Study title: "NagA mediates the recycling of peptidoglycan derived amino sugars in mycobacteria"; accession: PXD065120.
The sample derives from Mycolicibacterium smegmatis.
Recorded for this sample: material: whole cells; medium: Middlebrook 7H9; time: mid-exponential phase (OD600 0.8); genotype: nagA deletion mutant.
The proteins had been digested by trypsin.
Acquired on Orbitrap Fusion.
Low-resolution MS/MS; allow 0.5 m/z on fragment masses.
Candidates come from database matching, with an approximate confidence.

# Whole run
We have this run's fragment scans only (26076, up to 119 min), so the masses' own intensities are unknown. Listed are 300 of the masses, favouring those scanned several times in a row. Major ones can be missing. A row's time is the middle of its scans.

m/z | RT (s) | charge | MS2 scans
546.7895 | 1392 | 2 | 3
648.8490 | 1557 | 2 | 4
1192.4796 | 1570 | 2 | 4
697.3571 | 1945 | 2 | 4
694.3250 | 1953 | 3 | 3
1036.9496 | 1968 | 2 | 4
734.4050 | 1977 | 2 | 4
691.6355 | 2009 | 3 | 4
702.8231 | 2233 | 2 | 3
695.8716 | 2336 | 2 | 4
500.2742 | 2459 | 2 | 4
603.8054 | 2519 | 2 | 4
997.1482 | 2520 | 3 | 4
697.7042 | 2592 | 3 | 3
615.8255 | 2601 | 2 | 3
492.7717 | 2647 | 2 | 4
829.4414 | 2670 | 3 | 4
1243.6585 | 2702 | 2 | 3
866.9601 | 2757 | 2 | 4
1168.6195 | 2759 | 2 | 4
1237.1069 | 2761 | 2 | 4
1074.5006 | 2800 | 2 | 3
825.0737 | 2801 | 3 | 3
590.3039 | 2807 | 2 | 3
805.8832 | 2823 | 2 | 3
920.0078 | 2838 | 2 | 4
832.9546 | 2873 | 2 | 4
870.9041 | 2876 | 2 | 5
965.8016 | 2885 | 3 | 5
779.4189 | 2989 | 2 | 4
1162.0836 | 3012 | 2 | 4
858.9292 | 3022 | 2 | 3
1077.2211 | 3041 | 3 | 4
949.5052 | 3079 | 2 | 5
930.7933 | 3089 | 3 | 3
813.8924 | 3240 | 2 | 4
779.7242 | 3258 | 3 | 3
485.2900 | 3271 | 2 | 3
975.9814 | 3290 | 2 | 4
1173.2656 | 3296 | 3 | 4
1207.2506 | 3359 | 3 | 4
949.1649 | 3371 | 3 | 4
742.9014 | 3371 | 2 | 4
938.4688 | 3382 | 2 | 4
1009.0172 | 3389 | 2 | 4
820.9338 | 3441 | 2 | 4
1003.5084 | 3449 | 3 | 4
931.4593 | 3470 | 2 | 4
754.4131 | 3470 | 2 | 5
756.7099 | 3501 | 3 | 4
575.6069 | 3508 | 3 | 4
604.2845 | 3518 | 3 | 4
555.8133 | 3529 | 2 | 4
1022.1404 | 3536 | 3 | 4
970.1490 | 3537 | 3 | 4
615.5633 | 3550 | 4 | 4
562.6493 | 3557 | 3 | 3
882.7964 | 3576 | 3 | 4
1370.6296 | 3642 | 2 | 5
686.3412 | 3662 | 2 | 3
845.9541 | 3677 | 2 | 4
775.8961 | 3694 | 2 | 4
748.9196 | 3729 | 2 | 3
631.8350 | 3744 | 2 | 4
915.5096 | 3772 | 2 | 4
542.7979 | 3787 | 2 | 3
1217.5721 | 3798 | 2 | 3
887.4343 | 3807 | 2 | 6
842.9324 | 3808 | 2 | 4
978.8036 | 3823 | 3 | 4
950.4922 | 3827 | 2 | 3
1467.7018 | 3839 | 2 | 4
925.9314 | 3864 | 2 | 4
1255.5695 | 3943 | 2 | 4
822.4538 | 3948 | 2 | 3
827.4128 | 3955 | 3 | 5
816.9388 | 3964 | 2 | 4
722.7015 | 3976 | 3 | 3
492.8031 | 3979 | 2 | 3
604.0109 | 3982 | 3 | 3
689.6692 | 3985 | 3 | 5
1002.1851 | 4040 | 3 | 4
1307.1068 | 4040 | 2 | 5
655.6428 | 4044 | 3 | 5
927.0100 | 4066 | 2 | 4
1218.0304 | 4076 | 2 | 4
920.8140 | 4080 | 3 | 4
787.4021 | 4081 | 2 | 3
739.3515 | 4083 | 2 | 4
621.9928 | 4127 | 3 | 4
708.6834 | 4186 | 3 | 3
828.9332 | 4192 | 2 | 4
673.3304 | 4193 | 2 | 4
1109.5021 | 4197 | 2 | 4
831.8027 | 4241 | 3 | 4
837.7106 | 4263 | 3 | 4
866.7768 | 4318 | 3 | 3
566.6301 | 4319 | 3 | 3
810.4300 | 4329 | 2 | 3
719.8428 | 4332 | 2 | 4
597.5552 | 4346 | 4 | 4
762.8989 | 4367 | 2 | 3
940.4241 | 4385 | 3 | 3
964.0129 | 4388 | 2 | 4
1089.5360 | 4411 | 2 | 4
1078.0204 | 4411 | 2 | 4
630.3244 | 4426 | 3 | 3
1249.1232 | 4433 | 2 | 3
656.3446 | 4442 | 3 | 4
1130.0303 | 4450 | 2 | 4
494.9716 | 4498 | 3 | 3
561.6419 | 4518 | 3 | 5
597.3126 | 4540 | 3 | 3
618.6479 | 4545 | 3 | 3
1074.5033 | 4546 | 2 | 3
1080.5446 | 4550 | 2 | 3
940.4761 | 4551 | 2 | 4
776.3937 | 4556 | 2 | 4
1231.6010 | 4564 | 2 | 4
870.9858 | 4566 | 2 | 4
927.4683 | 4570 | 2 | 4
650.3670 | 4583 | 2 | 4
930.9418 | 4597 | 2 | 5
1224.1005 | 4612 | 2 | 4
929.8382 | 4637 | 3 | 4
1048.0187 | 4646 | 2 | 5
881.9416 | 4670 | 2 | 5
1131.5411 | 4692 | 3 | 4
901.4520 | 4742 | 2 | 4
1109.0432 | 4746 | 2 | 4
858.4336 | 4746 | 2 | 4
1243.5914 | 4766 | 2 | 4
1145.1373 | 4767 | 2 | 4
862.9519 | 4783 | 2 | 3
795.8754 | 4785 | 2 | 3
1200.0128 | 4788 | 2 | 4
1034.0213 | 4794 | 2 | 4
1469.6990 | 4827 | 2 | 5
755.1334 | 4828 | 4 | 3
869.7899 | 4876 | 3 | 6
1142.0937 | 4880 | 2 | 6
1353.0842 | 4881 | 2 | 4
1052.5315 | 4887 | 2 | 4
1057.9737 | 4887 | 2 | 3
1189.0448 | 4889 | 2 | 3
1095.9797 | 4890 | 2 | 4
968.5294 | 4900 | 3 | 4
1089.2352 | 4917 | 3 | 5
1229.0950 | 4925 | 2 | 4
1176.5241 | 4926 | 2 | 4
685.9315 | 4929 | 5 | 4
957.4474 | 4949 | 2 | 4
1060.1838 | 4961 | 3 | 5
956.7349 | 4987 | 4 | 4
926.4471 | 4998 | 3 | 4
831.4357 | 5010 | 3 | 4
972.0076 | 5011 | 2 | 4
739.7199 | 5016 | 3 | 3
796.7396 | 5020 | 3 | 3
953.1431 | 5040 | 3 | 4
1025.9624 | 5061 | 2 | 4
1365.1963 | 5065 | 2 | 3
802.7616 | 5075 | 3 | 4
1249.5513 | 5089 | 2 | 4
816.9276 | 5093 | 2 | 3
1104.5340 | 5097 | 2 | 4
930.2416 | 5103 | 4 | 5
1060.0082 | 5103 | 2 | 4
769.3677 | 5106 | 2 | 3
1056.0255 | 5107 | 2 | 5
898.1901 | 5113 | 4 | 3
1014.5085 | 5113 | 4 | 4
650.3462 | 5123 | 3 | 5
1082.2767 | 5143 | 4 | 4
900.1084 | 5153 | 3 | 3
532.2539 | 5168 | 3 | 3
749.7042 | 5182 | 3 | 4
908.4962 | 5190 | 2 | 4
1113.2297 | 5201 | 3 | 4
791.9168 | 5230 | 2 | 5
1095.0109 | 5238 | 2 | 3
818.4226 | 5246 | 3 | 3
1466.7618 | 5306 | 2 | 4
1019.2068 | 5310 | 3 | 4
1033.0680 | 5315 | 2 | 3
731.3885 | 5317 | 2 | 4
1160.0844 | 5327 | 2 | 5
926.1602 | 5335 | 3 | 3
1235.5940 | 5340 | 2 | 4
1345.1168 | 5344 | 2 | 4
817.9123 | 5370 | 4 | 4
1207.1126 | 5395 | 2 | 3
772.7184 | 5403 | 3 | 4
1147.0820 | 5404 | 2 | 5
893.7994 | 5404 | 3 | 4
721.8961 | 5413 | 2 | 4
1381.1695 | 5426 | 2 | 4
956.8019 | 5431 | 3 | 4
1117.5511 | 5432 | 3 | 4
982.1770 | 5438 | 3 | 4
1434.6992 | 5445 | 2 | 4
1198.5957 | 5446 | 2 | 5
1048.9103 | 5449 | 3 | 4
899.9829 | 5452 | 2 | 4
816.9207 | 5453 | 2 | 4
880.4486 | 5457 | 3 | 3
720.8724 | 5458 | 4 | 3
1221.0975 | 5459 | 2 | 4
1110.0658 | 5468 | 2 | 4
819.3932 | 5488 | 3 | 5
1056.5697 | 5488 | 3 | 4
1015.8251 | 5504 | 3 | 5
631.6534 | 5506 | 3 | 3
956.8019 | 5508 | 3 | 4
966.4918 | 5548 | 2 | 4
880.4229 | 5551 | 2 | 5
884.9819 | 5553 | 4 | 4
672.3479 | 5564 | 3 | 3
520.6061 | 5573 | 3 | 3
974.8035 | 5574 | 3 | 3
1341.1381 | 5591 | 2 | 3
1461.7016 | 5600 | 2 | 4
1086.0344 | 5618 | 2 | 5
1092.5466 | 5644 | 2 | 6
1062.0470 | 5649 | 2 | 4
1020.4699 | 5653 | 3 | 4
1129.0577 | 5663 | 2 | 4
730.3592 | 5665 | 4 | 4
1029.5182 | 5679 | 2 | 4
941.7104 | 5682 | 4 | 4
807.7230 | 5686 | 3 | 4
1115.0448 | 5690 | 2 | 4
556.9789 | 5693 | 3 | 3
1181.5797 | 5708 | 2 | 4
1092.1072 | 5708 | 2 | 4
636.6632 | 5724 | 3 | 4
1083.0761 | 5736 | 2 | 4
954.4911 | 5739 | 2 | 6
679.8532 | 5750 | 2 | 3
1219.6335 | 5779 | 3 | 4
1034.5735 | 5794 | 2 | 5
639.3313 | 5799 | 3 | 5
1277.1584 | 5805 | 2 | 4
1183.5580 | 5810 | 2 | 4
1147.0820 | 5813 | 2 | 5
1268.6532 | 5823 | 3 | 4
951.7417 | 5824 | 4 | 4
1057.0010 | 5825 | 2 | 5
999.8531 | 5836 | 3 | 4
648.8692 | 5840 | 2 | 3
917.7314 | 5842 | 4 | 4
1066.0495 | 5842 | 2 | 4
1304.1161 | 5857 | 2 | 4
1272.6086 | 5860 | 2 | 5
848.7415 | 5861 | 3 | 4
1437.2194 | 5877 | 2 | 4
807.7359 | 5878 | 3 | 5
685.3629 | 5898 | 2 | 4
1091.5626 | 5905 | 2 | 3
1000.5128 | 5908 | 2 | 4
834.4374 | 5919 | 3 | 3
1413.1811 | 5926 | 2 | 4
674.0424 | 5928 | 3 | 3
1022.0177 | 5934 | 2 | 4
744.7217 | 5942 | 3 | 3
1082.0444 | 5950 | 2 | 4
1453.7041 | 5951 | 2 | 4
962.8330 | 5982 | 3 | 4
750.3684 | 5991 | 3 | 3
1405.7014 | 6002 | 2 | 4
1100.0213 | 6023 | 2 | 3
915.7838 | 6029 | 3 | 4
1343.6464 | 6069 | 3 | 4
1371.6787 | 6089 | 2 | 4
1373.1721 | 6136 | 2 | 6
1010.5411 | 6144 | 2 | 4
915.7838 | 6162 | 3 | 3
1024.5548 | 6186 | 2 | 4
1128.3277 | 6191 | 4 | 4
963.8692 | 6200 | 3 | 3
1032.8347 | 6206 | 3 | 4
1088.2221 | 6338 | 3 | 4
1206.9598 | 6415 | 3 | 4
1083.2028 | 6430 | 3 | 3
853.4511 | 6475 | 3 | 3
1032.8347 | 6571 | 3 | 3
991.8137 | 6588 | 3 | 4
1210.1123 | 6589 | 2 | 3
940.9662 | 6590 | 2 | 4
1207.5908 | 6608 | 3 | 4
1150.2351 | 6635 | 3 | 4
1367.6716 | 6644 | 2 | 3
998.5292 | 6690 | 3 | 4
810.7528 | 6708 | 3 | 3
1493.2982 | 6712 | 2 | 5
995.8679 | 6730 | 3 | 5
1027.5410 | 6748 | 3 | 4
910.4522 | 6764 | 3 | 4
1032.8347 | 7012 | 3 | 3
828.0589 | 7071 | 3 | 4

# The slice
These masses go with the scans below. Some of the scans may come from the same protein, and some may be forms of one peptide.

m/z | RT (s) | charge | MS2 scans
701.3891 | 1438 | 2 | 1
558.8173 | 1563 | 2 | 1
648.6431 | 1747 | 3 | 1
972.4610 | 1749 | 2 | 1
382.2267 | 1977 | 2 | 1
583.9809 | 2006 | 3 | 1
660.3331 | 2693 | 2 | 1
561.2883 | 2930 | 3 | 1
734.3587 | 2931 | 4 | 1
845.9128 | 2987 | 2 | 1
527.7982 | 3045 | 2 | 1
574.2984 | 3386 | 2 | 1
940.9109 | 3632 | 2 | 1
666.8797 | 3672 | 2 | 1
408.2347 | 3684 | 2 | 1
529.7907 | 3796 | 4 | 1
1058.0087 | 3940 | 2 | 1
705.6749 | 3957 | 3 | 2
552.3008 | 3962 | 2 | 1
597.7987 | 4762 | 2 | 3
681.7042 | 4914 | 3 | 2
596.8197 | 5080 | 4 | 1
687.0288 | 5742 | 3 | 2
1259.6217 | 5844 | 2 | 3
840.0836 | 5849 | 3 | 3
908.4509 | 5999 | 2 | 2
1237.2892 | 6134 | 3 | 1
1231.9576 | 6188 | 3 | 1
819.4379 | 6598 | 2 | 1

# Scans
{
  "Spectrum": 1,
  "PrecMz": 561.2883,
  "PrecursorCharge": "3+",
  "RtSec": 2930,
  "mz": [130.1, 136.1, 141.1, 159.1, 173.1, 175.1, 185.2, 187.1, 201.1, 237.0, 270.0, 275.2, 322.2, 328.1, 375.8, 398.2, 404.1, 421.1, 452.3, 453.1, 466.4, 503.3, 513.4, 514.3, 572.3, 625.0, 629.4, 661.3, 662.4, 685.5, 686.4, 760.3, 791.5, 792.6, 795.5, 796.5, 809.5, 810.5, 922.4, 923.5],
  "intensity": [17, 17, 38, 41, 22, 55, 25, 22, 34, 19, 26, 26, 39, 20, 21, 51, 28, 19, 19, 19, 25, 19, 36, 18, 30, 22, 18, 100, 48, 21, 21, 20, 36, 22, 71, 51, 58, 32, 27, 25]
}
Putative peptide: ALHVDDSALVTGVNDR (99%)
Fragment assignments: 661.3 y6, 809.5 b8, 175.1 y1, 662.4 y6 isotope, 322.2 b3, 810.5 b8 isotope, 404.1 y3, 922.4 b9, 185.2 b2, 760.3 y7, 503.3 y4, 421.1 b4

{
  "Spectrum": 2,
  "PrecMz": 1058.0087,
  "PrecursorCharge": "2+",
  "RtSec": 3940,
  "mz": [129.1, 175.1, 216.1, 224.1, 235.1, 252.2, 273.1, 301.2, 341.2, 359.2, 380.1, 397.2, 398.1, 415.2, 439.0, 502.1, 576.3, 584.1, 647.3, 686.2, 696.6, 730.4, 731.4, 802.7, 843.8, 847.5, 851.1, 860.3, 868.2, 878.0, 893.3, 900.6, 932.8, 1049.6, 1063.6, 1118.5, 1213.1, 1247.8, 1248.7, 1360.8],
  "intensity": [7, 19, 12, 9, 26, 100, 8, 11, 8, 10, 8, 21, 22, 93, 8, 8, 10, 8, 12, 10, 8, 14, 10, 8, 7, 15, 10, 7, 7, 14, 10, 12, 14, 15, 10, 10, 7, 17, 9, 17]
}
Putative peptide: NHYPQDLEATVAEASSQVR (99%)
Fragment assignments: 252.2 b2, 415.2 b3, 235.1 b2-17, 398.1 b3-17, 397.2 b3-18, 175.1 y1, 1247.8 y12, 1360.8 y13, 847.5 y8, 932.8 y17^2, 647.3 y6, 851.1 y16^2, 576.3 y5, 1118.5 y11, 1248.7 y12 isotope, 224.1 a2, 802.7 y15^2, 868.2 b7

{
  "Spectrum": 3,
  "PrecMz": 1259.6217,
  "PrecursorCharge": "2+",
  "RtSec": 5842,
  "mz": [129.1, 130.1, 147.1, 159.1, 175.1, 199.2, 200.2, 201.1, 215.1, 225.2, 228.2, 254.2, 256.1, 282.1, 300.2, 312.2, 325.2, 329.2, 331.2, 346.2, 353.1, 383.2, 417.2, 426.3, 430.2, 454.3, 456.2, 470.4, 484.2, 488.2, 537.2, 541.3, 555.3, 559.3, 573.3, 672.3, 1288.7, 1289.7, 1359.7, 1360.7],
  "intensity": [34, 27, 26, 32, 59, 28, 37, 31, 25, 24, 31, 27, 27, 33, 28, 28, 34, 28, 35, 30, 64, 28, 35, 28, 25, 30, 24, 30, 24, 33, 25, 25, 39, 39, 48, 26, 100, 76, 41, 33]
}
Putative peptide: ELGASDVPTFAAAPNFAYELAAHR (90%)
Fragment assignments: 1288.7 y11, 1289.7 y11 isotope, 353.1 b4-18, 175.1 y1, 573.3 b6, 1359.7 y12, 555.3 b6-18, 282.1 b3-18, 1360.7 y12 isotope, 454.3 y4, 300.2 b3, 312.2 y2, 383.2 y3, 672.3 b7, 430.2 a5, 215.1 a2, 225.2 b2-18

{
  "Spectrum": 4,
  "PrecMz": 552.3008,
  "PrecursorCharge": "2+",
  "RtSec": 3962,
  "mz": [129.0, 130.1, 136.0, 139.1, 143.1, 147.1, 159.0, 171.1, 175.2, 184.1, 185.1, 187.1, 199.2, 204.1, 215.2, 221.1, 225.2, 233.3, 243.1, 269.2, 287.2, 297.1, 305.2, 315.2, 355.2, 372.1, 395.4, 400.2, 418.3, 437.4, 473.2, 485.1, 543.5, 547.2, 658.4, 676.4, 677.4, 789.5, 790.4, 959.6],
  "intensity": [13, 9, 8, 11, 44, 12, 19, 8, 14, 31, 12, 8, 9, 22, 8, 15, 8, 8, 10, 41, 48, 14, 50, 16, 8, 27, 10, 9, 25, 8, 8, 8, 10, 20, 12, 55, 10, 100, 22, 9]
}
Putative peptide: GSGIIEELTGK (99%)
Fragment assignments: 789.5 y7, 676.4 y6, 305.2 y3, 287.2 a4 or y3-18, 184.1 b3-18, 418.3 y4, 204.1 y2, 790.4 y7 isotope, 547.2 y5, 315.2 b4, 297.1 b4-18, 129.0 y1-18, 147.1 y1, 658.4 y6-18 or a7, 677.4 y6 isotope, 543.5 precursor-18^2, 395.4 y7^2, 959.6 y9, 187.1 y2-17

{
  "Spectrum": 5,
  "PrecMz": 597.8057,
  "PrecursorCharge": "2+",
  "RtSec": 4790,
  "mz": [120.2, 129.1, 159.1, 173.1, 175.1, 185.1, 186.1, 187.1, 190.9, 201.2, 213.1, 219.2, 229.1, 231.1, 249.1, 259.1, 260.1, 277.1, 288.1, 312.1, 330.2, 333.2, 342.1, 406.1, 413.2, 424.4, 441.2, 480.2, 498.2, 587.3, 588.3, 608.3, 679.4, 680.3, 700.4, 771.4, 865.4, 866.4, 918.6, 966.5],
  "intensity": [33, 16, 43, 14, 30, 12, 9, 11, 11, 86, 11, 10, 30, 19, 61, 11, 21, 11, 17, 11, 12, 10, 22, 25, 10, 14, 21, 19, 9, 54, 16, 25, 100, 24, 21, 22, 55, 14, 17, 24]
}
Putative peptide: EFFALPDEVK (90%)
Fragment assignments: 249.1 a2, 587.3 y5, 120.2 imm(F), 229.1 y2-17, 608.3 b5, 406.1 b3-18, 771.4 y7, 700.4 y6, 918.6 y8, 588.3 y5 isotope, 129.1 y1-18, 277.1 b2, 259.1 b2-18

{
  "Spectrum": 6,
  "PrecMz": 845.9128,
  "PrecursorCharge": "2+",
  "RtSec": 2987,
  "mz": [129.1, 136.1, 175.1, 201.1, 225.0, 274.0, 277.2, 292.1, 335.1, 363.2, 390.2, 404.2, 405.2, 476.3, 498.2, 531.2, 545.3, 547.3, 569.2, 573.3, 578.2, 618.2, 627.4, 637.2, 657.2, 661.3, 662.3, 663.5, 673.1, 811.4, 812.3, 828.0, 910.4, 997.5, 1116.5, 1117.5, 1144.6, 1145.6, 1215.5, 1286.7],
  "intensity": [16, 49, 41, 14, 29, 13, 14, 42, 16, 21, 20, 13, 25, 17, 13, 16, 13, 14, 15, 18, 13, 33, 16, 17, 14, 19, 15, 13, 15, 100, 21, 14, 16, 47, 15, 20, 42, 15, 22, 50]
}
Putative peptide: AGYIAAFSVPSEHGER (99%)
Fragment assignments: 811.4 y7, 1286.7 y12, 136.1 imm(Y), 997.5 y9, 292.1 b3, 1144.6 y10, 175.1 y1, 405.2 b4, 1215.5 y11, 812.3 y7 isotope, 476.3 b5, 627.4 y5, 129.1 b2, 910.4 y8, 1145.6 y10 isotope, 547.3 b6, 498.2 y4

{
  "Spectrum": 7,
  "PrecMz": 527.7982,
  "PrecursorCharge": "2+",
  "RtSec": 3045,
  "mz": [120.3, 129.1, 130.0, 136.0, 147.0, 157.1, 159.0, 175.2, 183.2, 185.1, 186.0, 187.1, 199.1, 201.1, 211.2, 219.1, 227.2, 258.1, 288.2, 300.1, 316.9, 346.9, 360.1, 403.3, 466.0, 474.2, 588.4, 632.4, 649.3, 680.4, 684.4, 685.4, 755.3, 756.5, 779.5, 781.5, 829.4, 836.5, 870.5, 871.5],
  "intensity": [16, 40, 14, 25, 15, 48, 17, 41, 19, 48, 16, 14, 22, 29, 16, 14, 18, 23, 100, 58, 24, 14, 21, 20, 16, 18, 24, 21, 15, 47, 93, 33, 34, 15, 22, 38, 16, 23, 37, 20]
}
Putative peptide: LADAPIADLR (99%)
Fragment assignments: 288.2 y2, 684.4 y6, 300.1 b3, 185.1 b2, 157.1 a2 or y1-18, 175.2 y1, 870.5 y8, 755.3 y7, 685.4 y6 isotope, 403.3 y3, 871.5 y8 isotope, 474.2 y4, 756.5 y7 isotope

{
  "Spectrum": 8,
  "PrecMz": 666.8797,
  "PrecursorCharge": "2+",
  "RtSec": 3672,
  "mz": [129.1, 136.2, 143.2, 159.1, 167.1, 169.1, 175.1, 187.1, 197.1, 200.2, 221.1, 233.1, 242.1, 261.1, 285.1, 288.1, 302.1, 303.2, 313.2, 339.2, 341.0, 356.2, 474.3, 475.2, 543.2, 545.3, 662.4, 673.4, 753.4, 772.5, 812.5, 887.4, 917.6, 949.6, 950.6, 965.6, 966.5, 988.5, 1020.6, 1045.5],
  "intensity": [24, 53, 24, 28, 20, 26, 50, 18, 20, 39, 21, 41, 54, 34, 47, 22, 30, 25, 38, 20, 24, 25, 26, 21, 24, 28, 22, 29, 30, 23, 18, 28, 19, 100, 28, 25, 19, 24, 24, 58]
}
Putative peptide: AAGLAPVTSSAFIK (90%)
Fragment assignments: 949.6 y9, 242.1 y2-18, 285.1 a4, 200.2 b3, 313.2 b4, 753.4 y7, 950.6 y9 isotope, 356.2 a5, 1020.6 y10, 129.1 y1-18, 143.2 b2

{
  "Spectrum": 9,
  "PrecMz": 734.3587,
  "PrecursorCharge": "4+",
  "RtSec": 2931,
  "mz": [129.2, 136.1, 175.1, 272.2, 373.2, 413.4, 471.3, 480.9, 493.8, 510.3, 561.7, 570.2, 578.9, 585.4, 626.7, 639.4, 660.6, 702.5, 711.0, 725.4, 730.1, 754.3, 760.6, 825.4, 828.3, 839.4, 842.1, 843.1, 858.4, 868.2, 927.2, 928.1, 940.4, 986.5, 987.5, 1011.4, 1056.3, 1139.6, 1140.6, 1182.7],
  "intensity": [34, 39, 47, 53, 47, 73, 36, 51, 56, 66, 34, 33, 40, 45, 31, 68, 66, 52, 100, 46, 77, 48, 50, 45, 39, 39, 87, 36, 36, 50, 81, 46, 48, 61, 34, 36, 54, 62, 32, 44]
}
Putative peptide: FPGDRDAVQPVHTVYIGAADADEHTPR (99%)
Fragment assignments: 711.0 b13^2, 842.1 b15^2, 927.2 b17^2, 730.1 precursor-18^4, 639.4 y5, 660.6 b12^2, 510.3 y4, 1139.6 y11, 986.5 b9, 493.8 b9^2, 272.2 y2, 760.6 b14^2, 754.3 y6, 940.4 y8, 175.1 y1, 373.2 y3, 825.4 y7, 1182.7 b11, 136.1 imm(Y), 858.4 b8, 1011.4 y9, 987.5 b9 isotope, 1140.6 y11 isotope

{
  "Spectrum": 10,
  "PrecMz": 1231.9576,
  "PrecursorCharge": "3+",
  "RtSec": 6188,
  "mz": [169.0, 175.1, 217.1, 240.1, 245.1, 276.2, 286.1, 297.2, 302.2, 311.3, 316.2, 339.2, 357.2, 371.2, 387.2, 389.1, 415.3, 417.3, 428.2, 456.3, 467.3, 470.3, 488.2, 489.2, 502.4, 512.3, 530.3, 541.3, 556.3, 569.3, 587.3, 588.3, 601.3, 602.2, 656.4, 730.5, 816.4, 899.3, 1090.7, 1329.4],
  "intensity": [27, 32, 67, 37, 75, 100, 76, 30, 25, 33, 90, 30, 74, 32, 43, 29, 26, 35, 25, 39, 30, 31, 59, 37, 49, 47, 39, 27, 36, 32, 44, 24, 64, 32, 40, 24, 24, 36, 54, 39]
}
Putative peptide: MIAVDAVPAAVGATFTPAQLHTDGIAYLQYTSGSTR (90%)
Fragment assignments: 276.2 y2, 316.2 b3, 245.1 b2, 217.1 a2, 601.3 b6, 512.3 b5-18, 530.3 b5, 899.3 y8, 602.2 b6 isotope, 175.1 y1, 415.3 b4

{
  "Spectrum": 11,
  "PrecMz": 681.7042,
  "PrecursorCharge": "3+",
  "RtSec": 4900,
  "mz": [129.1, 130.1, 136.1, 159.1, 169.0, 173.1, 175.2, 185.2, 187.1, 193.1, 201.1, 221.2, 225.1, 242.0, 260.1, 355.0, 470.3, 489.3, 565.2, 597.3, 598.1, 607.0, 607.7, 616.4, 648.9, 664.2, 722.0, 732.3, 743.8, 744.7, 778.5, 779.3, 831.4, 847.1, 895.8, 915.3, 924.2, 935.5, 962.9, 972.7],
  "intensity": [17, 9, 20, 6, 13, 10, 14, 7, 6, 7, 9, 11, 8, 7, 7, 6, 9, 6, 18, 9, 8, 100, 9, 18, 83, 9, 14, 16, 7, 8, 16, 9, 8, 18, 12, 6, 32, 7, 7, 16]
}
Putative peptide: VPGPHLDDLRDELAGAVLR (99%)
Fragment assignments: 607.0 y11^2, 648.9 y18^3, 924.2 y17^2, 847.1 y15^2, 616.4 y17^3, 565.2 y15^3, 778.5 y14^2, 972.7 y18^2, 722.0 y13^2, 175.2 y1, 169.0 a2, 895.8 y16^2, 597.3 y16^3, 470.3 b5-18, 831.4 b8, 935.5 b18^2

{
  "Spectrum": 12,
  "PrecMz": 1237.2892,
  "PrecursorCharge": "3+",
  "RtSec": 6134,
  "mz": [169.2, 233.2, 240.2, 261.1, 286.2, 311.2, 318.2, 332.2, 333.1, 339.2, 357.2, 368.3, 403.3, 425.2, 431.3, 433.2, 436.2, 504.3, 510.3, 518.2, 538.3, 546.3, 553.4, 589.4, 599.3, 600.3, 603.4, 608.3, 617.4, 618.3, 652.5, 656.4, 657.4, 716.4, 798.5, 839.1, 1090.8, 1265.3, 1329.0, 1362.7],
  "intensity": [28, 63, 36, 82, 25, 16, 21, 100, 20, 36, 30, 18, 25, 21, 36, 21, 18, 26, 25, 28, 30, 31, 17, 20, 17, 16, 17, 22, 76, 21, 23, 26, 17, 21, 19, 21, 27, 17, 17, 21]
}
Compared with scan 10, this peptide measures about 15.99 Da heavier. Shifted by that mass: that scan's b2 to 261.1, b3 to 332.2, b4 to 431.3, b5 to 546.3, b6 to 617.4.
Putative peptide: M(+15.99)IAVDAVPAAVGATFTPAQLHTDGIAYLQYTSGSTR (60%)
Fragment assignments: 332.2 b3, 261.1 b2, 617.4 b6, 233.2 a2, 431.3 b4, 546.3 b5, 403.3 y4-17 or a4, 608.3 y6, 716.4 b7, 618.3 b6 isotope, 589.4 a6, 599.3 b6-18, 1329.0 y25^2

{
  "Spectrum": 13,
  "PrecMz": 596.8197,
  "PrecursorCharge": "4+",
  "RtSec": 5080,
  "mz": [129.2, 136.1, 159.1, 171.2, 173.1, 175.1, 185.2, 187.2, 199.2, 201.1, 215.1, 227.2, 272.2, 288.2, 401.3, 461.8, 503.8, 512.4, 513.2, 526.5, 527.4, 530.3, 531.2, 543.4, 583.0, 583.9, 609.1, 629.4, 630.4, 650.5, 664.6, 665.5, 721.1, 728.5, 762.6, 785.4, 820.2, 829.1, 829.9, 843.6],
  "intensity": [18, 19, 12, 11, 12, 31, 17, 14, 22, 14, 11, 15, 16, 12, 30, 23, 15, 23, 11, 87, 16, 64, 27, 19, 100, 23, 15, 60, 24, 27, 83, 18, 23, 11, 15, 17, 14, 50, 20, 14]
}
Putative peptide: LRSDNAQHELYLTDVVEILR (99%)
Fragment assignments: 583.0 b10^2, 526.5 b9^2, 664.6 b11^2, 530.3 y4, 629.4 y5, 829.1 b14^2, 175.1 y1, 401.3 y3, 531.2 y4 isotope, 630.4 y5 isotope, 721.1 b12^2, 461.8 b8^2, 136.1 imm(Y), 785.4 b7, 762.6 b13-18^2, 201.1 y3^2, 843.6 y7, 288.2 y2, 728.5 y6

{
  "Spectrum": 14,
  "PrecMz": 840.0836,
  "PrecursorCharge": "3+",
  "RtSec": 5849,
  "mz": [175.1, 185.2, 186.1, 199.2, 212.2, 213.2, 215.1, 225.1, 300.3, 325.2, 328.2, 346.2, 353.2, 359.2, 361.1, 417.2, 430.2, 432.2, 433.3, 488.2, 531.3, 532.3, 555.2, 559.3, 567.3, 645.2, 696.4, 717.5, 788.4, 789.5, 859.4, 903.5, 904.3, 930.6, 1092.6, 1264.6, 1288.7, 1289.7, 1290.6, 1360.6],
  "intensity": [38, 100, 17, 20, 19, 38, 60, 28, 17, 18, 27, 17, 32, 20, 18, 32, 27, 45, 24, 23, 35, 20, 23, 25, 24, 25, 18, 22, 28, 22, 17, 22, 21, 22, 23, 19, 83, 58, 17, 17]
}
The same neutral mass as scan 3, in a different charge state and at about the same time. Shared peaks include that scan's b3, y1 and y11.
Putative peptide: ELGASDVPTFAAAPNFAYELAAHR (90%)
Fragment assignments: 1288.7 y11, 215.1 a2, 1289.7 y11 isotope, 175.1 y1, 353.2 b4-18, 225.1 b2-18, 430.2 y7^2 or a5, 645.2 y11^2, 567.3 y5, 555.2 b6-18, 930.6 y8, 696.4 y6, 300.3 b3, 859.4 y7

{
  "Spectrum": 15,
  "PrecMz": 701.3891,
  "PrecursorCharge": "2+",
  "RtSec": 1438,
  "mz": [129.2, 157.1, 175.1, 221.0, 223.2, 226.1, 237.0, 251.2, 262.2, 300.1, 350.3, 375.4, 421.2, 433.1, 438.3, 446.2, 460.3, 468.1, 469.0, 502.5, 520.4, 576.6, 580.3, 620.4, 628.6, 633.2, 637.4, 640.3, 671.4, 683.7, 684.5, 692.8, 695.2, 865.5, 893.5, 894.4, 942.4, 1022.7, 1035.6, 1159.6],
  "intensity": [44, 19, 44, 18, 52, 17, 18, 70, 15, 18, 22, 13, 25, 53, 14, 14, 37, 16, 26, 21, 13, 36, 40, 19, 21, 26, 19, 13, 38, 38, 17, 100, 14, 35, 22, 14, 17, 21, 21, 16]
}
Putative peptide: HLVAVLGHDRER (99%)
Fragment assignments: 692.8 precursor-18^2, 251.2 b2, 223.2 a2, 175.1 y1, 460.3 y3, 576.6 y10^2, 421.2 b4, 350.3 b3, 157.1 y1-18, 942.4 b9, 695.2 y5-17, 520.4 b5

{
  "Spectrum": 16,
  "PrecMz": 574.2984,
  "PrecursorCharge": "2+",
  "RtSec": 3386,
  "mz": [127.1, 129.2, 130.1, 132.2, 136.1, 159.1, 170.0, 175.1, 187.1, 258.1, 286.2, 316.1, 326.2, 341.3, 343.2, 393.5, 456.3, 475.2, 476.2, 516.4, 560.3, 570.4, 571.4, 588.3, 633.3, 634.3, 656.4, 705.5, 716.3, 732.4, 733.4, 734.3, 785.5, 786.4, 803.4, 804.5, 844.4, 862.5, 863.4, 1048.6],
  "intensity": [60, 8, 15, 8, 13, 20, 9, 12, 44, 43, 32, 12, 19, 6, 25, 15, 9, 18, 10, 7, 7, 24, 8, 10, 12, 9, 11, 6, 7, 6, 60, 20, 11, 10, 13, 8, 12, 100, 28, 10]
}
Putative peptide: VWEYNLPAR (99%)
Fragment assignments: 862.5 y7, 733.4 y6, 258.1 a2, 286.2 b2, 863.4 y7 isotope, 343.2 y3, 570.4 y5, 159.1 imm(W), 734.3 y6 isotope, 326.2 y3-17, 136.1 imm(Y), 844.4 y7-18, 175.1 y1, 1048.6 y8, 456.3 y4, 571.4 y5 isotope, 560.3 b4-18, 716.3 y6-17

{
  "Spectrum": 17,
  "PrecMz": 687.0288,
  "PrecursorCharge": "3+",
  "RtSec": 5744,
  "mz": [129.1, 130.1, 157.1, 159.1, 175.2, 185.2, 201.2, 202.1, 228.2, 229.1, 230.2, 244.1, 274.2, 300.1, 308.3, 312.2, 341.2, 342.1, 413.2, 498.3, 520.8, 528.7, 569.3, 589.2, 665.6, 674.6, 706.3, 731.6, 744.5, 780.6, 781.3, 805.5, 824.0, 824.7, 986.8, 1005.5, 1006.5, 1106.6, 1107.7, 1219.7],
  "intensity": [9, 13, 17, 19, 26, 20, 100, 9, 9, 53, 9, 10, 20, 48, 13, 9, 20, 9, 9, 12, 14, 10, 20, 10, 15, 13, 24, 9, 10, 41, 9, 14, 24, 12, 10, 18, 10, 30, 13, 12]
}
Putative peptide: DIALSPDQLTSLVHAWHR (99%)
Fragment assignments: 201.2 a2, 229.1 b2, 300.1 b3, 780.6 y13^2, 1106.6 y9, 175.2 y1, 706.3 y5, 824.0 y14^2, 569.3 y4, 159.1 imm(W), 1005.5 y8, 157.1 y1-18 or y2^2, 665.6 y11-18^2, 805.5 y6, 520.8 y13^3, 674.6 y11^2, 1107.7 y9 isotope, 498.3 y3, 1219.7 y10, 1006.5 y8 isotope, 781.3 b15^2, 413.2 b4, 312.2 y2

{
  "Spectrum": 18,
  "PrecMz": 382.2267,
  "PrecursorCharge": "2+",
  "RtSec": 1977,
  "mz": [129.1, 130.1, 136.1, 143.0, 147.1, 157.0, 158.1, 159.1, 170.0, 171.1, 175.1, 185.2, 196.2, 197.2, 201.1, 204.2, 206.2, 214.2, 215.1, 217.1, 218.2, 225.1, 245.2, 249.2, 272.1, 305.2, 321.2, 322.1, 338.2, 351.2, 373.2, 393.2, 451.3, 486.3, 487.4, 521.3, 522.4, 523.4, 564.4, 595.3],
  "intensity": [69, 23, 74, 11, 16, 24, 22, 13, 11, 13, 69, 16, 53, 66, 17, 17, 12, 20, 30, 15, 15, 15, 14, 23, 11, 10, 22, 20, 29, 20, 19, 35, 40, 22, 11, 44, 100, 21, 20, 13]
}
Putative peptide: AAVIAYR (55%); AGIAYIR (5%)
The fragments do not clearly separate these candidates.
Fragment assignments (top candidate): 522.4 y4, 136.1 imm(Y), 175.1 y1, 338.2 y2, 157.0 y1-18, 321.2 y2-17, 523.4 y4 isotope, 214.2 a3, 373.2 precursor-18^2, 143.0 b2

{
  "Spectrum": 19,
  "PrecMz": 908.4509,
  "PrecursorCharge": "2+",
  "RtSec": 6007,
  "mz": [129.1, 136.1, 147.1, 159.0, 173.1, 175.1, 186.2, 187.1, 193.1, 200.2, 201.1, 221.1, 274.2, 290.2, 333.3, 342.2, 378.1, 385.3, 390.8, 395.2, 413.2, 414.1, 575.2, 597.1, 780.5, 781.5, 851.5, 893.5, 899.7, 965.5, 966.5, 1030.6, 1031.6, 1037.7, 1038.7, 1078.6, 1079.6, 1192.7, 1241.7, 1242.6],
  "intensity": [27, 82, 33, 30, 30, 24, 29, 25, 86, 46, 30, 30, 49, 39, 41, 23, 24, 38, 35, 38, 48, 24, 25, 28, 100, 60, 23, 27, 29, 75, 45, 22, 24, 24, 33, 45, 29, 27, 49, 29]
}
Putative peptide: TGDLGMYLGGELYITGR (99%)
Fragment assignments: 136.1 imm(Y), 965.5 y9, 274.2 b3, 1241.7 y11, 1078.6 y10, 966.5 y9 isotope, 333.3 y3, 159.0 b2, 1079.6 y10 isotope, 1242.6 y11 isotope, 899.7 precursor-18^2, 575.2 b6, 175.1 y1, 851.5 y7

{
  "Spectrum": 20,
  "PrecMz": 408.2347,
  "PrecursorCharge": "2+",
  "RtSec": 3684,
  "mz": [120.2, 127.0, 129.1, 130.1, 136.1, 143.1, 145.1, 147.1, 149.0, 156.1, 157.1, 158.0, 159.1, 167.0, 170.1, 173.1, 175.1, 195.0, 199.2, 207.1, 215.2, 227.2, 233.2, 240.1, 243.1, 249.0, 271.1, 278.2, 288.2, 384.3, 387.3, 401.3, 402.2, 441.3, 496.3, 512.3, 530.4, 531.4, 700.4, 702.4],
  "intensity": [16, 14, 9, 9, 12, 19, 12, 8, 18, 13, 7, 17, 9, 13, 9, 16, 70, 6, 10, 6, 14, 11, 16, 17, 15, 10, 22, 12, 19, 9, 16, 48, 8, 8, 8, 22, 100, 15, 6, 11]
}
Putative peptide: DGLELLR (99%)
Fragment assignments: 530.4 y4, 175.1 y1, 401.3 y3, 512.3 y4-18, 271.1 y2-17, 288.2 y2, 158.0 y1-17, 173.1 b2, 531.4 y4 isotope, 145.1 a2, 402.2 y3 isotope, 700.4 y6

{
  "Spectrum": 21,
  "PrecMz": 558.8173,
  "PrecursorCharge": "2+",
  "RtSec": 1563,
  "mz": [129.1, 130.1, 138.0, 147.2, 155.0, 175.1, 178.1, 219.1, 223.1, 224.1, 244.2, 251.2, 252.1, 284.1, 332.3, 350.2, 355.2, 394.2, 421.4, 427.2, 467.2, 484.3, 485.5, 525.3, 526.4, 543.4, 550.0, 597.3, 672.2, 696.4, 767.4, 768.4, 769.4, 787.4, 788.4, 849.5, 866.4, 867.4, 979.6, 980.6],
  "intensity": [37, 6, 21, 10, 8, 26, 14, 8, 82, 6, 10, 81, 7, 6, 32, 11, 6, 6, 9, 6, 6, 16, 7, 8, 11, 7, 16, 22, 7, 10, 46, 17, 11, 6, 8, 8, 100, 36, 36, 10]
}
Compared with scan 15, the neutral mass is about 285.14 Da lighter. Recurring here: that scan's b2, b3, b4 and y1.
Putative peptide: HLVAVLGHDR (99%)
Fragment assignments: 866.4 y8, 223.1 a2, 251.2 b2, 767.4 y7, 867.4 y8 isotope, 979.6 y9, 332.3 b3-18, 175.1 y1, 597.3 y5, 768.4 y7 isotope, 550.0 precursor-18^2, 484.3 y4, 350.2 b3, 696.4 y6, 980.6 y9 isotope, 421.4 b4, 849.5 y8-17, 467.2 y4-17, 427.2 y3

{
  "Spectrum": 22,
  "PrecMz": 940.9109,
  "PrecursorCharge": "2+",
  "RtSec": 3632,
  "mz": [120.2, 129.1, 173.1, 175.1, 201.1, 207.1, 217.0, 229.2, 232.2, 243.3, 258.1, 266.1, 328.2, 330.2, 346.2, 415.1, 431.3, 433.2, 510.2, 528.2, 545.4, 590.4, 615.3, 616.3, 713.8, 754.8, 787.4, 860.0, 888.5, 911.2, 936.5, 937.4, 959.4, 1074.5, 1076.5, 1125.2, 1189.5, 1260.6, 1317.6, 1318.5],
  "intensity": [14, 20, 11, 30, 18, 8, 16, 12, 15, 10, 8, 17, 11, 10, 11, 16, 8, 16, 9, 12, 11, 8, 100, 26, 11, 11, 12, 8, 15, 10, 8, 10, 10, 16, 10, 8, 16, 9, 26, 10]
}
Putative peptide: ESFSLGADDATGDPEVDR (99%)
Fragment assignments: 615.3 y5, 175.1 y1, 1317.6 y13, 616.3 y5 isotope, 217.0 b2, 1189.5 y11, 433.2 b4-18, 1074.5 y10, 888.5 y8, 120.2 imm(F), 787.4 y7, 346.2 b3-18, 1318.5 y13 isotope, 1076.5 b11-18, 959.4 y9, 1260.6 y12

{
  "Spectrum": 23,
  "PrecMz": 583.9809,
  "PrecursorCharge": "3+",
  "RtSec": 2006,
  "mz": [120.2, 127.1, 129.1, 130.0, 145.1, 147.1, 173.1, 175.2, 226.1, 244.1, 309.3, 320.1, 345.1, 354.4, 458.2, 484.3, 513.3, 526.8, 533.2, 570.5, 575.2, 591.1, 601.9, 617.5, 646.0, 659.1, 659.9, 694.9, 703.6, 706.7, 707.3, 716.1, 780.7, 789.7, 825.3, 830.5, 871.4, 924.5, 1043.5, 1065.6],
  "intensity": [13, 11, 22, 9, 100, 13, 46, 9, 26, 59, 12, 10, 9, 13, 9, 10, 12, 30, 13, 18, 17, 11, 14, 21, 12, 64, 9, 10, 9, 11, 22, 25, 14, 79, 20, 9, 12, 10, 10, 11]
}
Putative peptide: TAFIDRPLEHGPATPK (99%)
Fragment assignments: 145.1 a2, 789.7 y14^2, 659.1 y12^2 or b12-18^2, 244.1 y2, 173.1 b2, 526.8 y14^3, 226.1 y2-18, 716.1 y13^2, 707.3 y7, 129.1 y1-18, 825.3 y15^2, 570.5 y6, 780.7 y14-18^2, 601.9 y11^2, 120.2 imm(F), 147.1 y1, 354.4 y7^2, 513.3 y5, 591.1 b10^2, 320.1 b3, 1043.5 b9, 703.6 b13^2, 345.1 y3, 458.2 b8^2

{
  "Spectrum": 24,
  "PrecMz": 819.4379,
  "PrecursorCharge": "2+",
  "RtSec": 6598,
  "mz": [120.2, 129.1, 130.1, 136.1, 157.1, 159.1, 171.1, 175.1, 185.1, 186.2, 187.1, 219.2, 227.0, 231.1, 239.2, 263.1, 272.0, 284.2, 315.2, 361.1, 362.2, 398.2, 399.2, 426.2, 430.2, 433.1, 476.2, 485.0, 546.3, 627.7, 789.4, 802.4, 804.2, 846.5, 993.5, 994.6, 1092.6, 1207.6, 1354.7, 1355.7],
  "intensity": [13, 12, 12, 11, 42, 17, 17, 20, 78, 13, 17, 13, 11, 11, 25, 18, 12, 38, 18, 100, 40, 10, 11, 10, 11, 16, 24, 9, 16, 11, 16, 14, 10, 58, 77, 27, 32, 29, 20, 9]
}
Putative peptide: ALVFDVFGTLVDWR (99%)
Fragment assignments: 361.1 y2, 185.1 b2, 993.5 y8, 846.5 y7, 157.1 a2 or y1-18, 284.2 b3, 1092.6 y9, 1207.6 y10, 994.6 y8 isotope, 476.2 y3, 1354.7 y11, 175.1 y1, 159.1 imm(W), 546.3 b5, 789.4 y6, 120.2 imm(F), 1355.7 y11 isotope

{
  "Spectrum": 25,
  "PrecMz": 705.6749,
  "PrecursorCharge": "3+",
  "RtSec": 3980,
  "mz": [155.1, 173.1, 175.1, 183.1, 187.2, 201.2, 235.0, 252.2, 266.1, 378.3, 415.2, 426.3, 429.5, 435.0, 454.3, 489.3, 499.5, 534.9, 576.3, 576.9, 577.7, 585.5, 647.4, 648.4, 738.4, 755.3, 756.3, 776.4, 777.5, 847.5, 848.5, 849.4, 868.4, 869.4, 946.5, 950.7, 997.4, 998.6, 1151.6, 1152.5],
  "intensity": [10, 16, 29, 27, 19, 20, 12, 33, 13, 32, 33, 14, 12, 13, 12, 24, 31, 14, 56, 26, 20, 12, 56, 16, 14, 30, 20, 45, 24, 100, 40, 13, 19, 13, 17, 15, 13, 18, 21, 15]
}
Same neutral mass as scan 2, at another charge. Recurring here: scan 2's b2, b3, b7, y1, y5, y6 and y8.
Putative peptide: NHYPQDLEATVAEASSQVR (99%)
Fragment assignments: 847.5 y8, 647.4 y6, 576.3 y5, 776.4 y7, 848.5 y8 isotope, 415.2 b3, 252.2 b2, 378.3 b6^2, 499.5 b8^2, 755.3 b6, 175.1 y1, 489.3 y4, 777.5 y7 isotope, 868.4 b7, 946.5 y9, 648.4 y6 isotope, 738.4 y14^2, 534.9 b9^2, 435.0 b7^2, 997.4 b8, 869.4 b7 isotope, 585.5 b10^2, 235.0 b2-17

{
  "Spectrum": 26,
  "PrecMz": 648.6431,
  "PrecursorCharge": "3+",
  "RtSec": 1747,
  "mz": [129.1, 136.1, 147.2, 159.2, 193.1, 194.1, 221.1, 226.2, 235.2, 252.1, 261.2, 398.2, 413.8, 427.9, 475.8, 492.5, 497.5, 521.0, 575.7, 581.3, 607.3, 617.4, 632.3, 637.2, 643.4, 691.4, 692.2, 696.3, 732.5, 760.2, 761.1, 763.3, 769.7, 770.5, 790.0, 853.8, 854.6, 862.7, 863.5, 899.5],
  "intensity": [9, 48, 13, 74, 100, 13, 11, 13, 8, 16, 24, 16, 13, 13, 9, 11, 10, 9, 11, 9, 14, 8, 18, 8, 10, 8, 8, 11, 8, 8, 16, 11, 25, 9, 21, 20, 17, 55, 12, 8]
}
Putative peptide: GYWGRPHETEVSFHNK (99%)
Fragment assignments: 193.1 a2, 159.2 imm(W), 862.7 y14^2, 136.1 imm(Y), 769.7 y13^2, 261.2 y2, 632.3 y5, 854.6 b7, 398.2 y3, 607.3 b10^2, 147.2 y1, 427.9 b7^2, 492.5 b8^2, 575.7 y14^3, 221.1 b2, 129.1 y1-18, 899.5 b15^2, 691.4 b12-18^2, 760.2 y13-18^2

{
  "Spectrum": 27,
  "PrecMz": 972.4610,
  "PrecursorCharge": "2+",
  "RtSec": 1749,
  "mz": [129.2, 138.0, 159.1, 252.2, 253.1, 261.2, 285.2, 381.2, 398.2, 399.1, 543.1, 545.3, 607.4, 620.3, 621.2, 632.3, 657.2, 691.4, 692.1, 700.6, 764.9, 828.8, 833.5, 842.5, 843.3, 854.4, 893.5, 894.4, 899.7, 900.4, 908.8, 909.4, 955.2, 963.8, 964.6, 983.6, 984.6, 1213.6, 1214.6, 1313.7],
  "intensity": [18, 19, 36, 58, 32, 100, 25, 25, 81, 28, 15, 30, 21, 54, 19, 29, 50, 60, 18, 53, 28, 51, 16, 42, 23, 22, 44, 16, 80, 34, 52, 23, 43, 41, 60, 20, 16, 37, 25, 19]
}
The same neutral mass as scan 26, at another charge and at about the same time. Shared peaks include scan 26's b7, b10^2, b15^2, y2, y3 and y5.
Putative peptide: GYWGRPHETEVSFHNK (99%)
Fragment assignments: 261.2 y2, 398.2 y3, 899.7 b15^2, 620.3 b5, 842.5 b14^2 or y7-18, 963.8 precursor-18^2, 1213.6 b10, 159.1 imm(W), 545.3 y4, 632.3 y5, 764.9 b13-18^2, 399.1 y3 isotope, 381.2 y3-17, 1214.6 b10 isotope, 854.4 b7, 607.4 b10^2, 983.6 b8, 621.2 b5 isotope, 129.2 y1-18, 833.5 b14-18^2

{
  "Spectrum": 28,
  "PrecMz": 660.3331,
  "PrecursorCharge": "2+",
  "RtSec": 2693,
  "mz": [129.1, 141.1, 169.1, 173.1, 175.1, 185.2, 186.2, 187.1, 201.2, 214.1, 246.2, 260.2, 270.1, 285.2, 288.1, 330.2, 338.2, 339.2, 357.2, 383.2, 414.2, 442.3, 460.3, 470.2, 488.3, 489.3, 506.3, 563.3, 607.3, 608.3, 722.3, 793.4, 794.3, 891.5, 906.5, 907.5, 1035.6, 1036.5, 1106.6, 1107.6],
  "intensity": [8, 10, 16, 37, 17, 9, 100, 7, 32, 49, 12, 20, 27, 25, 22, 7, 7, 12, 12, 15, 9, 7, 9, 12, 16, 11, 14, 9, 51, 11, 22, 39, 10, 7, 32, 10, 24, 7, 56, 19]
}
Putative peptide: NVAELADTPAYR (99%)
Fragment assignments: 186.2 a2, 1106.6 y10, 607.3 y5, 214.1 b2, 793.4 y7, 906.5 y8, 285.2 b3, 1035.6 y9, 722.3 y6, 1107.6 y10 isotope, 175.1 y1, 488.3 y4-18, 506.3 y4, 608.3 y5 isotope, 907.5 y8 isotope, 794.3 y7 isotope, 414.2 b4, 1036.5 y9 isotope, 338.2 y2

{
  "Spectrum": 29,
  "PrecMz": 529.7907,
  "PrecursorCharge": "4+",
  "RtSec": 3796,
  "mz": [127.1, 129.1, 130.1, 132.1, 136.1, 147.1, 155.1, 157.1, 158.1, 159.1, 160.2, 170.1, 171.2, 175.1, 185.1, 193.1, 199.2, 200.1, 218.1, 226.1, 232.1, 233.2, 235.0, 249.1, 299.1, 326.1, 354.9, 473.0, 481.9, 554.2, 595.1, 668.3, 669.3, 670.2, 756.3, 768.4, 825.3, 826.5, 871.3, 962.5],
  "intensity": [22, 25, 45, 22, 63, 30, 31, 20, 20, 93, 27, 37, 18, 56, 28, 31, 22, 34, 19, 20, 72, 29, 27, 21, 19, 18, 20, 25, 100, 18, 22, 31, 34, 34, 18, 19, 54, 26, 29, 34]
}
Putative peptide: YGPAGAAQVLLIHGLTGHGQR (90%)
Fragment assignments: 481.9 y9^2, 136.1 imm(Y), 175.1 y1, 825.3 y8, 962.5 y9, 193.1 a2, 826.5 y8 isotope, 595.1 y11^2, 249.1 y4^2, 157.1 y1-18, 768.4 y7, 554.2 y5

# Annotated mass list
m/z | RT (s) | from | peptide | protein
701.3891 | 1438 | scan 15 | HLVAVLGHDRER | glmU
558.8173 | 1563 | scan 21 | HLVAVLGHDR | glmU
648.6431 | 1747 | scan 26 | GYWGRPHETEVSFHNK | Acyl-CoA ligase FadD31 (I7G4U9)
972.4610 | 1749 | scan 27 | GYWGRPHETEVSFHNK | Acyl-CoA ligase FadD31 (I7G4U9)
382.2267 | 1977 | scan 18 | AAVIAYR (uncertain) | 3-hydroxybutyryl-CoA dehydrogenase (A0R761), if the peptide is right
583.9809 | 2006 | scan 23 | TAFIDRPLEHGPATPK | Haloacid dehalogenase, type II (I7G1X4)
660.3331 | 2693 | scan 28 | NVAELADTPAYR | Acyl-CoA ligase FadD31 (I7G4U9)
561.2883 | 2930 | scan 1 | ALHVDDSALVTGVNDR | glmU
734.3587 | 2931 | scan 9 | FPGDRDAVQPVHTVYIGAADADEHTPR | Uncharacterized protein (I7GFN8)
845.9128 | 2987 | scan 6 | AGYIAAFSVPSEHGER | Acyl-CoA ligase FadD31 (I7G4U9)
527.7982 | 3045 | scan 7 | LADAPIADLR | Uncharacterized protein (I7GFN8)
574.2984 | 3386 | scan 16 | VWEYNLPAR | Methanol:N,N-dimethyl-4-nitrosoaniline oxidoreductase (I7GAD7)
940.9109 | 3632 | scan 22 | ESFSLGADDATGDPEVDR | 2OG-Fe(II) oxygenase (I7FI13)
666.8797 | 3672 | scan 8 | AAGLAPVTSSAFIK | 2OG-Fe(II) oxygenase (I7FI13)
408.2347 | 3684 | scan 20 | DGLELLR | Haloacid dehalogenase, type II (I7G1X4)
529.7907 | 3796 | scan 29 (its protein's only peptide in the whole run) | YGPAGAAQVLLIHGLTGHGQR | lipV (rests on one peptide)
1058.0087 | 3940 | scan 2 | NHYPQDLEATVAEASSQVR | Acyl-CoA ligase FadD31 (I7G4U9)
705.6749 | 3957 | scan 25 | NHYPQDLEATVAEASSQVR | Acyl-CoA ligase FadD31 (I7G4U9)
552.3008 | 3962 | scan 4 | GSGIIEELTGK | Methanol:N,N-dimethyl-4-nitrosoaniline oxidoreductase (I7GAD7)
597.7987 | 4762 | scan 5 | EFFALPDEVK | 2OG-Fe(II) oxygenase (I7FI13)
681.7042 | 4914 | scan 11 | VPGPHLDDLRDELAGAVLR | P40 protein (A0QP38)
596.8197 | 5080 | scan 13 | LRSDNAQHELYLTDVVEILR | glmU
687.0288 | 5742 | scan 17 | DIALSPDQLTSLVHAWHR | Haloacid dehalogenase, type II (I7G1X4)
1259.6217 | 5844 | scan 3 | ELGASDVPTFAAAPNFAYELAAHR | Acyl-CoA ligase FadD31 (I7G4U9)
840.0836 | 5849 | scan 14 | ELGASDVPTFAAAPNFAYELAAHR | Acyl-CoA ligase FadD31 (I7G4U9)
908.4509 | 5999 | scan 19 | TGDLGMYLGGELYITGR | Acyl-CoA ligase FadD31 (I7G4U9)
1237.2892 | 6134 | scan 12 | M(+15.99)IAVDAVPAAVGATFTPAQLHTDGIAYLQYTSGSTR (uncertain) | Acyl-CoA ligase FadD31 (I7G4U9), if the peptide is right
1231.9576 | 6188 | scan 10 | MIAVDAVPAAVGATFTPAQLHTDGIAYLQYTSGSTR | Acyl-CoA ligase FadD31 (I7G4U9)
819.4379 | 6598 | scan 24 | ALVFDVFGTLVDWR | Haloacid dehalogenase, type II (I7G1X4)

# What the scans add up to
- Scans 1, 13, 15 and 21: 4 peptides of Bifunctional protein GlmU (glmU, A0R3C7). These scans cover residues 51-62, 199-218 and 226-241 of its 482 residues.
- Scans 2, 3, 6, 10, 14, 19, 25, 26, 27 and 28: 7 peptides of Acyl-CoA ligase FadD31 (MSMEI_4200, I7G4U9). These scans cover residues 42-53, 168-203, 277-300, 439-454, 477-493 and 504-538 of its 608 residues. Scan 12 may belong here too.
- Scans 4 and 16: 2 peptides of Methanol:N,N-dimethyl-4-nitrosoaniline oxidoreductase (MSMEI_6081, I7GAD7). These scans cover residues 53-63 and 302-310 of its 423 residues.
- Scans 5, 8 and 22: 3 peptides of 2OG-Fe(II) oxygenase (MSMEI_4568, I7FI13). These scans cover residues 64-73, 107-124 and 304-317 of its 326 residues.
- Scans 7 and 9: 2 peptides of Uncharacterized protein (MSMEI_5574, I7GFN8). These scans cover residues 38-64 and 100-109 of its 412 residues.
- Scans 17, 20, 23 and 24: 4 peptides of Haloacid dehalogenase, type II (MSMEI_3369, I7G1X4). These scans cover residues 5-18, 78-95, 104-110 and 190-205 of its 231 residues.